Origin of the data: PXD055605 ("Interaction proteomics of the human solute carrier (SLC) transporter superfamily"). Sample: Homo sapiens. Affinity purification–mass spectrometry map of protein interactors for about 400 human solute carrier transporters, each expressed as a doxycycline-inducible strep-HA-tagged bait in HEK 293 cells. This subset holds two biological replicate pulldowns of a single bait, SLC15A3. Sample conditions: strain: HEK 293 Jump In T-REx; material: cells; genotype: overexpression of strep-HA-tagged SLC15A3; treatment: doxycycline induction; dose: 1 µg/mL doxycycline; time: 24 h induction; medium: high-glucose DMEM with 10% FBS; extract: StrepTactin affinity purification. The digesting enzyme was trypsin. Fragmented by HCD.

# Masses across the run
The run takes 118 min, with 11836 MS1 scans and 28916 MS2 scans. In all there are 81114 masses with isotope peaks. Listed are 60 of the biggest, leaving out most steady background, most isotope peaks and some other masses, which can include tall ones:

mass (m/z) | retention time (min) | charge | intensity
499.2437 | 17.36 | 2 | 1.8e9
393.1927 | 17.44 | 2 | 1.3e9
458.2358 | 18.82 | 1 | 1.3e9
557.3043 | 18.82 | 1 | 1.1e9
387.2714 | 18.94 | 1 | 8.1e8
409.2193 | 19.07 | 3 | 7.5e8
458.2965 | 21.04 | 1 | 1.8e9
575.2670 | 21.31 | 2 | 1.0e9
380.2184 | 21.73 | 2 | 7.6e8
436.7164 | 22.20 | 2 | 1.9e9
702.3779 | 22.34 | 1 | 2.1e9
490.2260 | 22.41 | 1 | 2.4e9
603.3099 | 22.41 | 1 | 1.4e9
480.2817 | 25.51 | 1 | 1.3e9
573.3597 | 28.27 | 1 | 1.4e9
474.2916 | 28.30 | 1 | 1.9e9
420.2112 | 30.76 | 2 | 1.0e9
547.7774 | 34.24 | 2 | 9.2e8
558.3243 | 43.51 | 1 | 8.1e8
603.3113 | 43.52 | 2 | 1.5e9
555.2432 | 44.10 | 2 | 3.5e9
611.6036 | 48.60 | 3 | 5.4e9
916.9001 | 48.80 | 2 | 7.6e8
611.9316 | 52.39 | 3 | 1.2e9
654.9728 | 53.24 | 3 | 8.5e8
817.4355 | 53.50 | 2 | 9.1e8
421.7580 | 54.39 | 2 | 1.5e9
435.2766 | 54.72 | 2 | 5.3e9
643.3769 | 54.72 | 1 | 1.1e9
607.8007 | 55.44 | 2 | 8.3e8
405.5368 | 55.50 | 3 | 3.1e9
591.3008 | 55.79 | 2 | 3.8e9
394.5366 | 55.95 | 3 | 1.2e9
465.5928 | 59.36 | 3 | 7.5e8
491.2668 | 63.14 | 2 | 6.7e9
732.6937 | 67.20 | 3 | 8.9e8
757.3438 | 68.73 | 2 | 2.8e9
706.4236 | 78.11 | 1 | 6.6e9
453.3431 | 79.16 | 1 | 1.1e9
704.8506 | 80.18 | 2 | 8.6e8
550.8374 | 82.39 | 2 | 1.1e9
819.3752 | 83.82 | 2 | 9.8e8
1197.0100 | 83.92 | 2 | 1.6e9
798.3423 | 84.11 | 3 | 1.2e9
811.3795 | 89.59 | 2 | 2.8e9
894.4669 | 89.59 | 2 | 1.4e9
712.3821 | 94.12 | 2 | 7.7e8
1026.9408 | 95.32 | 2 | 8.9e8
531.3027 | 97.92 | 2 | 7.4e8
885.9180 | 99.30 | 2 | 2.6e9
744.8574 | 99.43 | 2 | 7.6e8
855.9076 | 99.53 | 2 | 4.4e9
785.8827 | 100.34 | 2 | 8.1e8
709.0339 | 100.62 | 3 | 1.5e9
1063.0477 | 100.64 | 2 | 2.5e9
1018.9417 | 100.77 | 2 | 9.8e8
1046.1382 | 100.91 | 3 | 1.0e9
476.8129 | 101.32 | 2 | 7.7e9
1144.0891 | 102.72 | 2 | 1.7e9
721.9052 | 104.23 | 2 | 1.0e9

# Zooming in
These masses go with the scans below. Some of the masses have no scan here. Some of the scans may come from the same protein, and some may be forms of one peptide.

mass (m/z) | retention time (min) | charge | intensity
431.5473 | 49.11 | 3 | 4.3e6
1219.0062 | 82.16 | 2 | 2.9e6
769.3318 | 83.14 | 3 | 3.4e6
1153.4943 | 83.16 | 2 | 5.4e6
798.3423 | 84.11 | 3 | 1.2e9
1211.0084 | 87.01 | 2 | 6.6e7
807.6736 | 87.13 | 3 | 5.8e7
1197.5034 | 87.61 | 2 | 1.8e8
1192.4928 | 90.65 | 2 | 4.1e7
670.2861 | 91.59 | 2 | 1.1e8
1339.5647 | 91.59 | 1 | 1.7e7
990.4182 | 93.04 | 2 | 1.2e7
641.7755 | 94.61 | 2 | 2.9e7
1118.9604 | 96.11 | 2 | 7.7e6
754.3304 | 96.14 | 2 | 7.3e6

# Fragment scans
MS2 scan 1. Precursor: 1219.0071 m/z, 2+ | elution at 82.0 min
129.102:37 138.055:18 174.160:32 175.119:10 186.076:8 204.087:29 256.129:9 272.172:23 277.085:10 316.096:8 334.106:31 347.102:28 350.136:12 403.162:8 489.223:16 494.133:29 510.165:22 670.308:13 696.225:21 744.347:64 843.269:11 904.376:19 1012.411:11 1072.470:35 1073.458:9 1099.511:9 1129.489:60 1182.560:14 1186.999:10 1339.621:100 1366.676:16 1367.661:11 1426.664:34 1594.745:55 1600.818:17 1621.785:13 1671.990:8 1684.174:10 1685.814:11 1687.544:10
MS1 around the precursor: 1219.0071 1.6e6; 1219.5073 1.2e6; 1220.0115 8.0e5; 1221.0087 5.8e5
Call: (+27.99)-SSFC(+57.02)GEM(+15.99)PASPLGPAC(+57.02)PSAGC(+57.02)PR - weak, 45% / S(+27.99)SFC(+57.02)GEM(+15.99)PASPLGPAC(+57.02)PSAGC(+57.02)PR - very weak, 20% / SS(+27.99)FC(+57.02)GEM(+15.99)PASPLGPAC(+57.02)PSAGC(+57.02)PR - very weak, 20%
Too few site-determining ions to place the modification firmly.
From: Solute carrier family 15 member 3 (SLC15A3, Q8IY34)
Fragment ions for the first candidate:
175.119 y1
256.129 int. PAS
272.172 y2
277.085 int. EM(+15.99)
316.096 int. GEM(+15.99)-H2O
334.106 int. GEM(+15.99)
347.102 int. C(+57.02)GE
350.136 b3
403.162 int. M(+15.99)PAS
489.223 y4
510.165 b4
670.308 y13++
696.225 b6
744.347 y7
843.269 b7
904.376 y8
1072.470 y10
1129.489 y11
1339.621 y13
1426.664 y14
1594.745 y16

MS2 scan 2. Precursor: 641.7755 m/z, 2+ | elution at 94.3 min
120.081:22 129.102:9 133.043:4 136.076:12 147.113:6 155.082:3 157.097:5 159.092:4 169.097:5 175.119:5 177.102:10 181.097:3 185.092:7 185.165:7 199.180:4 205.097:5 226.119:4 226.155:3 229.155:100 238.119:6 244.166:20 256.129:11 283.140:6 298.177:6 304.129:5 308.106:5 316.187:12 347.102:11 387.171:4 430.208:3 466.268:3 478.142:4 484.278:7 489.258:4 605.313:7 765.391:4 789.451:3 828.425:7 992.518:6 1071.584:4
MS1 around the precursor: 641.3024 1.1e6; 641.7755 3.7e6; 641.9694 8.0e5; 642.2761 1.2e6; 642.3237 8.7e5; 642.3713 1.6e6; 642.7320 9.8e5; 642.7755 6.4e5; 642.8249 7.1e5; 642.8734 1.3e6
Call: SSFC(+57.02)GEMPASPL - moderate, 80%
From: Solute carrier family 15 member 3 (SLC15A3, Q8IY34), if the peptide is right
Fragment ions:
120.081 imm. F
133.043 imm. C(cam)
157.097 int. SP-CO
169.097 int. PA
185.092 int. SP
229.155 y2
238.119 int. PAS-H2O
256.129 int. PAS
298.177 y3-H2O
304.129 b3-H2O
308.106 int. FC(+57.02)
316.187 y3
347.102 int. C(+57.02)GE
387.171 int. MPAS
466.268 y5-H2O
478.142 int. C(+57.02)GEM
484.278 y5

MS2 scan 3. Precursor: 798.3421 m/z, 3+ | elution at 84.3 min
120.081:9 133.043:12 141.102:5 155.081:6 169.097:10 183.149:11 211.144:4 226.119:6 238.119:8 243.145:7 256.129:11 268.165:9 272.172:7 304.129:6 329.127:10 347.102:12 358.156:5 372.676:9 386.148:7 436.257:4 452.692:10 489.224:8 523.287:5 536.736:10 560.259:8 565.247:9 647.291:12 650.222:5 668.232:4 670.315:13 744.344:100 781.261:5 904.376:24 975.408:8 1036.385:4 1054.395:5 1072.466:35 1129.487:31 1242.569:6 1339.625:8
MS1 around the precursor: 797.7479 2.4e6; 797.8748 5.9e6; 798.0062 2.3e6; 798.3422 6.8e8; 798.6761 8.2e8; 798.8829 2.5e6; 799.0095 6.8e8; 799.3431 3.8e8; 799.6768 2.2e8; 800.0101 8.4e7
Call: SSFC(+57.02)GEMPASPLGPAC(+57.02)PSAGC(+57.02)PR - very strong, 99%
From: Solute carrier family 15 member 3 (SLC15A3, Q8IY34)
Fragment ions:
120.081 imm. F
133.043 imm. C(cam)
141.102 int. PA-CO
155.081 int. GP
169.097 int. PA
183.149 int. PL-CO
211.144 int. PL
226.119 int. GPA
238.119 int. PAS-H2O
256.129 int. PAS
268.165 int. PLG
272.172 y2
304.129 b3-H2O
329.127 int. PAC(+57.02)
347.102 int. C(+57.02)GE
372.676 y7++
386.148 int. GPAC(+57.02)
436.257 int. PLGPA
452.692 y8++
489.224 y4
523.287 int. PASPLG
536.736 y10++
560.259 y5
565.247 y11++
647.291 y6
650.222 b6-H2O
668.232 b6
670.315 y13++
744.344 y7
781.261 b7-H2O
904.376 y8
975.408 y9
1036.385 b10-H2O
1054.395 b10
1072.466 y10
1129.487 y11
1242.569 y12
1339.625 y13

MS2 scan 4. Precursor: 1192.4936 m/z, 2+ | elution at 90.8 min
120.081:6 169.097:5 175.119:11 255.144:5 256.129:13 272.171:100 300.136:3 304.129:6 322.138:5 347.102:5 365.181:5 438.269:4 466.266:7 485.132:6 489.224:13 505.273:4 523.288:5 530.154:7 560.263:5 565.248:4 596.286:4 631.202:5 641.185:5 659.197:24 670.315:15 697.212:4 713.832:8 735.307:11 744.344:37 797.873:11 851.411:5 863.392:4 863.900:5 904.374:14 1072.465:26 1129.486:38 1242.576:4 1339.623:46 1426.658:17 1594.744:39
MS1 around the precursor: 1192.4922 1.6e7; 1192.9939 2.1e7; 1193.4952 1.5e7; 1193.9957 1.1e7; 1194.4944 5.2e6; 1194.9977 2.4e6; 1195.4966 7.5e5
Compared with scan 3, the neutral mass is about 9.03 Da lighter. The peaks in common include scan 3's y7, y8, y10, y11, y11++, y12, y13 and y13++. Moved by the same mass: that scan's b6 to 659.197.
Call: SSFC(+47.98)GEMPASPLGPAC(+57.02)PSAGC(+57.02)PR - strong, 90%
From: Solute carrier family 15 member 3 (SLC15A3, Q8IY34)
Fragment ions:
120.081 imm. F
169.097 int. PA
175.119 y1
255.144 y2-NH3
256.129 int. PAS
272.171 y2
300.136 int. MPA
304.129 b3-H2O
322.138 b3
466.266 int. PASPL
485.132 int. FC(+47.98)GE
489.224 y4
523.288 int. PASPLG
530.154 b5
560.263 y5
565.248 y11++
596.286 int. PLGPAC(+57.02)
631.202 a6
641.185 b6-H2O
659.197 b6
670.315 y13++
713.832 y14++
744.344 y7
797.873 y16++
863.392 y17++
863.900 y17++ isotope
904.374 y8
1072.465 y10
1129.486 y11
1242.576 y12
1339.623 y13
1426.658 y14
1594.744 y16

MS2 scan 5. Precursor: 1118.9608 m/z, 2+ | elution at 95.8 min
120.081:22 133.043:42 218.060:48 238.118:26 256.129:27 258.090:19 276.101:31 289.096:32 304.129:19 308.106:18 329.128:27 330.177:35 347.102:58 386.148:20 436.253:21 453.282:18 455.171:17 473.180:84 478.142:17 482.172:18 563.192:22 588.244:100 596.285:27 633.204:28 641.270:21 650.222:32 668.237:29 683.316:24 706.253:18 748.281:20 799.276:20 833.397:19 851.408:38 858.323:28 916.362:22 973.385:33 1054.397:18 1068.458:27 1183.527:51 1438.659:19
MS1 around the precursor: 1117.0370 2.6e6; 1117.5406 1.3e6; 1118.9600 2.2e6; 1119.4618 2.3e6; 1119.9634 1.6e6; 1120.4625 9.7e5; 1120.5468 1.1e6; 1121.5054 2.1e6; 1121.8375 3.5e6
Relative to scan 3, the neutral mass is about 156.10 Da lighter. The peaks in common include that scan's b6 and b10. Shifted by that mass: that scan's y7 to 588.244 (y6 here), y8 to 748.281 (y7 here), y10 to 916.362 (y9 here), y11 to 973.385 (y10 here), y13 to 1183.527 (y12 here).
Call: SSFC(+57.02)GEMPASPLGPAC(+57.02)PSAGC(+57.02)P - strong, 90%
From: Solute carrier family 15 member 3 (SLC15A3, Q8IY34)
Fragment ions:
120.081 imm. F
133.043 imm. C(cam)
218.060 int. C(+57.02)G
238.118 int. PAS-H2O
256.129 int. PAS
258.090 y2-H2O
276.101 y2
289.096 int. AGC(+57.02)
304.129 b3-H2O
308.106 int. FC(+57.02)
329.128 int. PAC(+57.02)
347.102 int. C(+57.02)GE
386.148 y4-H2O
436.253 int. PLGPA
473.180 y5-H2O
478.142 int. C(+57.02)GEM
482.172 b4
588.244 y6
596.285 int. PLGPAC(+57.02)
650.222 b6-H2O
668.237 b6
748.281 y7
799.276 b7
916.362 y9
973.385 y10
1054.397 b10
1068.458 y11-H2O
1183.527 y12
1438.659 y15

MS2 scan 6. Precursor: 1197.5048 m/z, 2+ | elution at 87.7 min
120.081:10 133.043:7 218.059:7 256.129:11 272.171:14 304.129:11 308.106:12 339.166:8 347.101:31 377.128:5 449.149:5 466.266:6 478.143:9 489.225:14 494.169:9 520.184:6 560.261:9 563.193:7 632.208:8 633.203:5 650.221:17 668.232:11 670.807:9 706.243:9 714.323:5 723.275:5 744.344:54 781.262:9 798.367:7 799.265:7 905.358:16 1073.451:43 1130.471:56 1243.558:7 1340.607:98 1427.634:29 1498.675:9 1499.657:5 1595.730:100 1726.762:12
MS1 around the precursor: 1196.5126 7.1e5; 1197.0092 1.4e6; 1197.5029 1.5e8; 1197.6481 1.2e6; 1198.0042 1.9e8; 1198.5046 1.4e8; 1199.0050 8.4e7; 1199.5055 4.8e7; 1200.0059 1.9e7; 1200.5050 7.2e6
Call: no confident match

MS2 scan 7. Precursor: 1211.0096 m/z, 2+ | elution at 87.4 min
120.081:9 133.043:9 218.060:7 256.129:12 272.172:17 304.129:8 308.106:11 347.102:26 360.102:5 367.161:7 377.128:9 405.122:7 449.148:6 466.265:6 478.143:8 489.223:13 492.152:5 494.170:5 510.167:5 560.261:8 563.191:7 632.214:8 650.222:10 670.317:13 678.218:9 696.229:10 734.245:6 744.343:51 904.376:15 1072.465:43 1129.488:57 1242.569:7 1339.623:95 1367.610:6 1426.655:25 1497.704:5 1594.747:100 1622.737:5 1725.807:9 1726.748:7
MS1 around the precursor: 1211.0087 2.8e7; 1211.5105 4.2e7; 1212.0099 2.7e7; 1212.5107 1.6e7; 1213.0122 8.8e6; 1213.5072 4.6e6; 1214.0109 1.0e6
Call: S(+27.99)SFC(+57.02)GEMPASPLGPAC(+57.02)PSAGC(+57.02)PR - very weak, 35% / SS(+27.99)FC(+57.02)GEMPASPLGPAC(+57.02)PSAGC(+57.02)PR - very weak, 35% / (+27.99)-SSFC(+57.02)GEMPASPLGPAC(+57.02)PSAGC(+57.02)PR - very weak, 10%
Too few site-determining ions to place the modification firmly.
From: Solute carrier family 15 member 3 (SLC15A3, Q8IY34)
Fragment ions for the first candidate:
120.081 imm. F
133.043 imm. C(cam)
218.060 int. C(+57.02)G
256.129 int. PAS
272.172 y2
308.106 int. FC(+57.02)
347.102 int. C(+57.02)GE
466.265 int. PASPL
478.143 int. C(+57.02)GEM
489.223 y4
492.152 b4-H2O
494.170 int. FC(+57.02)GE
510.167 b4
560.261 y5
670.317 y13++
678.218 b6-H2O
696.229 b6
744.343 y7
904.376 y8
1072.465 y10
1129.488 y11
1242.569 y12
1339.623 y13
1426.655 y14
1497.704 y15
1594.747 y16

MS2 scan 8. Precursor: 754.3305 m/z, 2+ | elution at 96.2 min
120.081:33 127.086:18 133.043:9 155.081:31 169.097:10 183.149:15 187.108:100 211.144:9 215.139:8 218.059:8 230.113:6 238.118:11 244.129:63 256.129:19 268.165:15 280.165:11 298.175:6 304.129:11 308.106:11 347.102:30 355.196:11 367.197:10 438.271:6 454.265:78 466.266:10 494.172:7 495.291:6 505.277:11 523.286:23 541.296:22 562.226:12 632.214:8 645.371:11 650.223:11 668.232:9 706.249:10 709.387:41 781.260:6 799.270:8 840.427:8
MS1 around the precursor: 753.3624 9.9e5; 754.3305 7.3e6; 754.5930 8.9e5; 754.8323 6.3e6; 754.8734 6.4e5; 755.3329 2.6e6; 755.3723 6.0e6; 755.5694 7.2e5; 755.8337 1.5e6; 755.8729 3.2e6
Against scan 5, the neutral mass is about 729.26 Da lighter. The two peak together, so the shorter may have broken off the longer in the ion source. Shared peaks include scan 5's b6 and b7. Shifted by that mass: scan 5's y9 to 187.108 (y2 here), y10 to 244.129 (y3 here), y12 to 454.265 (y5 here), y15 to 709.387 (y8 here).
Call: SSFC(+57.02)GEMPASPLGPA - strong, 90%
From: Solute carrier family 15 member 3 (SLC15A3, Q8IY34)
Fragment ions:
120.081 imm. F
127.086 int. GP-CO
133.043 imm. C(cam)
155.081 int. GP
169.097 y2-H2O
183.149 int. PL-CO
187.108 y2
211.144 int. PL
218.059 int. C(+57.02)G
238.118 int. PAS-H2O
244.129 y3
256.129 int. PAS
268.165 int. PLG
280.165 int. SPL-H2O
298.175 int. SPL
304.129 b3-H2O
308.106 int. FC(+57.02)
347.102 int. C(+57.02)GE
355.196 int. SPLG
454.265 y5
466.266 int. PASPL
494.172 int. FC(+57.02)GE
523.286 y6-H2O
541.296 y6
650.223 b6-H2O
668.232 b6
709.387 y8
781.260 b7-H2O
799.270 b7
840.427 y9

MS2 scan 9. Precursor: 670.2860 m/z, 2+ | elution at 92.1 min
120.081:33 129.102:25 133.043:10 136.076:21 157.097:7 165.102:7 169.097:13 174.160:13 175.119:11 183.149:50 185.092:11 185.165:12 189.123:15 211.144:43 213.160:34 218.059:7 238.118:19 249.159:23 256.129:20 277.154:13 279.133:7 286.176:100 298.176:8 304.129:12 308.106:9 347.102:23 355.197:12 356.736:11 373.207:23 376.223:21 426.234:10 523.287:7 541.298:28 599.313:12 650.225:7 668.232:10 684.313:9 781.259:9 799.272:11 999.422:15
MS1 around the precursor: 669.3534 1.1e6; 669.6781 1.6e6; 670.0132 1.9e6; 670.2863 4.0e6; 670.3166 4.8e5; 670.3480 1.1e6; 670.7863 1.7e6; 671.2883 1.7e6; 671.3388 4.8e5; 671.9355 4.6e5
Relative to scan 8, the neutral mass is about 168.09 Da lighter. Recurring here: that scan's b6 and b7. Moved by the same mass: that scan's y5 to 286.176 (y3 here), y6 to 373.207 (y4 here), y8 to 541.298 (y6 here).
Call: SSFC(+57.02)GEMPASPLG - strong, 90%
From: Solute carrier family 15 member 3 (SLC15A3, Q8IY34)
Fragment ions:
120.081 imm. F
133.043 imm. C(cam)
189.123 y2
238.118 int. PAS-H2O
256.129 int. PAS
286.176 y3
298.176 int. SPL
304.129 b3-H2O
347.102 int. C(+57.02)GE
355.197 y4-H2O
373.207 y4
426.234 y5-H2O
523.287 y6-H2O
541.298 y6
650.225 b6-H2O
668.232 b6
781.259 b7-H2O
799.272 b7

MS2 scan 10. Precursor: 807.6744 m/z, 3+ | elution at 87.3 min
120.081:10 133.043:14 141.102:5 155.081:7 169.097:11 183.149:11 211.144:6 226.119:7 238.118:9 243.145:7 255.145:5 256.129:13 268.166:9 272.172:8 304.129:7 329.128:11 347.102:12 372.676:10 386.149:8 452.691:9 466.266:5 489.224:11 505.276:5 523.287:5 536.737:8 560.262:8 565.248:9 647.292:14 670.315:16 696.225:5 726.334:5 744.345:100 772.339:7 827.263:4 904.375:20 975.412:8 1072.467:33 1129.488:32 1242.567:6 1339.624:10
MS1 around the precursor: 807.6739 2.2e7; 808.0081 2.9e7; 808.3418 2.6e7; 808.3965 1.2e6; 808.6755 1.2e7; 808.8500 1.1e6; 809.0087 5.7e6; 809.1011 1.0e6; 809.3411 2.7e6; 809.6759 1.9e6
Call: (+27.99)-SSFC(+57.02)GEMPASPLGPAC(+57.02)PSAGC(+57.02)PR - very weak, 35% / S(+27.99)SFC(+57.02)GEMPASPLGPAC(+57.02)PSAGC(+57.02)PR - very weak, 20% / SS(+27.99)FC(+57.02)GEMPASPLGPAC(+57.02)PSAGC(+57.02)PR - very weak, 20%
Too few site-determining ions to place the modification firmly.
From: Solute carrier family 15 member 3 (SLC15A3, Q8IY34), if the peptide is right
Fragment ions for the first candidate:
120.081 imm. F
133.043 imm. C(cam)
141.102 int. PA-CO
155.081 int. GP
169.097 int. PA
183.149 int. PL-CO
211.144 int. PL
226.119 int. GPA
238.118 int. PAS-H2O
255.145 y2-NH3
256.129 int. PAS
268.166 int. PLG
272.172 y2
329.128 int. PAC(+57.02)
347.102 int. C(+57.02)GE
372.676 y7++
386.149 int. GPAC(+57.02)
452.691 y8++
466.266 int. PASPL
489.224 y4
523.287 int. PASPLG
536.737 y10++
560.262 y5
565.248 y11++
647.292 y6
670.315 y13++
696.225 b6
726.334 y7-H2O
744.345 y7
827.263 b7
904.375 y8
975.412 y9
1072.467 y10
1129.488 y11
1242.567 y12
1339.624 y13

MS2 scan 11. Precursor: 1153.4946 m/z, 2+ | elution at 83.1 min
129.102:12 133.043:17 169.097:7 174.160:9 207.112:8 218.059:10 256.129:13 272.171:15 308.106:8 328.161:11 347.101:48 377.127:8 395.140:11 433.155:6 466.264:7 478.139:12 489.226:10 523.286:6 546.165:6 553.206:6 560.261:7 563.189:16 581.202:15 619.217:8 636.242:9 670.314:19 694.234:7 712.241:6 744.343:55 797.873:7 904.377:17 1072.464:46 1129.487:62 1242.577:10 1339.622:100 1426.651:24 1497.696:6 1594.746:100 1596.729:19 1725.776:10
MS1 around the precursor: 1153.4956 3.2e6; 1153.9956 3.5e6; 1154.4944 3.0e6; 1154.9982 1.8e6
Relative to scan 3, this peptide measures about 87.03 Da lighter. The peaks in common include that scan's y5, y7, y8, y10, y11, y12, y13 and y13++. Shifted by that mass: scan 3's b6 to 581.202 (b5 here).
Call: SFC(+57.02)GEMPASPLGPAC(+57.02)PSAGC(+57.02)PR - very strong, 99%
From: Solute carrier family 15 member 3 (SLC15A3, Q8IY34)
Fragment ions:
133.043 imm. C(cam)
169.097 int. PA
207.112 a2
218.059 int. C(+57.02)G
256.129 int. PAS
272.171 y2
308.106 int. FC(+57.02)
347.101 int. C(+57.02)GE
377.127 b3-H2O
395.140 b3
466.264 int. PASPL
478.139 int. C(+57.02)GEM
489.226 y4
523.286 int. PASPLG
553.206 a5
560.261 y5
563.189 b5-H2O
581.202 b5
670.314 y13++
694.234 b6-H2O
712.241 b6
744.343 y7
797.873 y16++
904.377 y8
1072.464 y10
1129.487 y11
1242.577 y12
1339.622 y13
1426.651 y14
1497.696 y15
1594.746 y16
1725.776 y17

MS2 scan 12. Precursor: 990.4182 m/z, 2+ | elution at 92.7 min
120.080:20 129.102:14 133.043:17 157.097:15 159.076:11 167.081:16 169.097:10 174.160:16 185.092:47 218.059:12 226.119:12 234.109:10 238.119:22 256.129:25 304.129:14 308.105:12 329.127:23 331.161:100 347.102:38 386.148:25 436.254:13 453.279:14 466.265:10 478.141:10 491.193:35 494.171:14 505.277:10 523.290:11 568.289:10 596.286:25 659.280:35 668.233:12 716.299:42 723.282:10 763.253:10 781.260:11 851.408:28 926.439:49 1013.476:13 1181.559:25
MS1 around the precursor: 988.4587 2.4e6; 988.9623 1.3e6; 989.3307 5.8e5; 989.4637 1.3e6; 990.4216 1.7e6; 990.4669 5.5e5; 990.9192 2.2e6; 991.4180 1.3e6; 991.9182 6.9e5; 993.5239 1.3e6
Relative to scan 5, this peptide measures about 257.09 Da lighter. Recurring here: that scan's b6. Shifted by that mass: that scan's y6 to 331.161 (y4 here), y7 to 491.193 (y5 here), y9 to 659.280 (y7 here), y10 to 716.299 (y8 here), y12 to 926.439 (y10 here).
Call: SSFC(+57.02)GEMPASPLGPAC(+57.02)PSAG - strong, 90%
From: Solute carrier family 15 member 3 (SLC15A3, Q8IY34)
Fragment ions:
120.080 imm. F
133.043 imm. C(cam)
157.097 int. SP-CO
159.076 int. AS
167.081 int. SP-H2O
169.097 int. PA
185.092 int. SP
218.059 int. C(+57.02)G
226.119 int. GPA
234.109 y3
238.119 int. PAS-H2O
256.129 int. PAS
304.129 b3-H2O
308.105 int. FC(+57.02)
329.127 int. PAC(+57.02)
331.161 y4
347.102 int. C(+57.02)GE
386.148 int. GPAC(+57.02)
436.254 int. PLGPA
466.265 int. PASPL
478.141 int. C(+57.02)GEM
491.193 y5
494.171 int. FC(+57.02)GE
523.290 int. PASPLG
596.286 int. PLGPAC(+57.02)
659.280 y7
668.233 b6
716.299 y8
781.260 b7-H2O
926.439 y10
1013.476 y11
1181.559 y13

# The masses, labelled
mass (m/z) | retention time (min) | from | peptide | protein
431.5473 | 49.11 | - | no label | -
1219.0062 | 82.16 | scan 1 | (+27.99)-SSFC(+57.02)GEM(+15.99)PASPLGPAC(+57.02)PSAGC(+57.02)PR (site uncertain) | SLC15A3
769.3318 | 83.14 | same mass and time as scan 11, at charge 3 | SFC(+57.02)GEMPASPLGPAC(+57.02)PSAGC(+57.02)PR | SLC15A3
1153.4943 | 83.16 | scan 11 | SFC(+57.02)GEMPASPLGPAC(+57.02)PSAGC(+57.02)PR | SLC15A3
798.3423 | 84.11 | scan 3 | SSFC(+57.02)GEMPASPLGPAC(+57.02)PSAGC(+57.02)PR | SLC15A3
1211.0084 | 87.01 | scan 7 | S(+27.99)SFC(+57.02)GEMPASPLGPAC(+57.02)PSAGC(+57.02)PR (site uncertain) | SLC15A3
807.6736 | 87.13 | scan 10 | (+27.99)-SSFC(+57.02)GEMPASPLGPAC(+57.02)PSAGC(+57.02)PR (only a guess) | SLC15A3, if the peptide is right
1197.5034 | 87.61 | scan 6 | no label | -
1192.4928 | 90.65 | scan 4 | SSFC(+47.98)GEMPASPLGPAC(+57.02)PSAGC(+57.02)PR | SLC15A3
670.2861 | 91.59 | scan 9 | SSFC(+57.02)GEMPASPLG | SLC15A3
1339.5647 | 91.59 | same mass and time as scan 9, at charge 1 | SSFC(+57.02)GEMPASPLG | SLC15A3
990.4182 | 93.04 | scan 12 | SSFC(+57.02)GEMPASPLGPAC(+57.02)PSAG | SLC15A3
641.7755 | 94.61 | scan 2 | SSFC(+57.02)GEMPASPL (uncertain) | SLC15A3, if the peptide is right
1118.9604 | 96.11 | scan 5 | SSFC(+57.02)GEMPASPLGPAC(+57.02)PSAGC(+57.02)P | SLC15A3
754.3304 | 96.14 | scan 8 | SSFC(+57.02)GEMPASPLGPA | SLC15A3

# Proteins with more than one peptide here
- Scans 1, 3, 4, 5, 7, 8, 9, 11 and 12: 6 peptides of Solute carrier family 15 member 3 (SLC15A3, Q8IY34). These scans cover residues 128-150 of its 581 residues. Scans 2 and 10 may belong here too.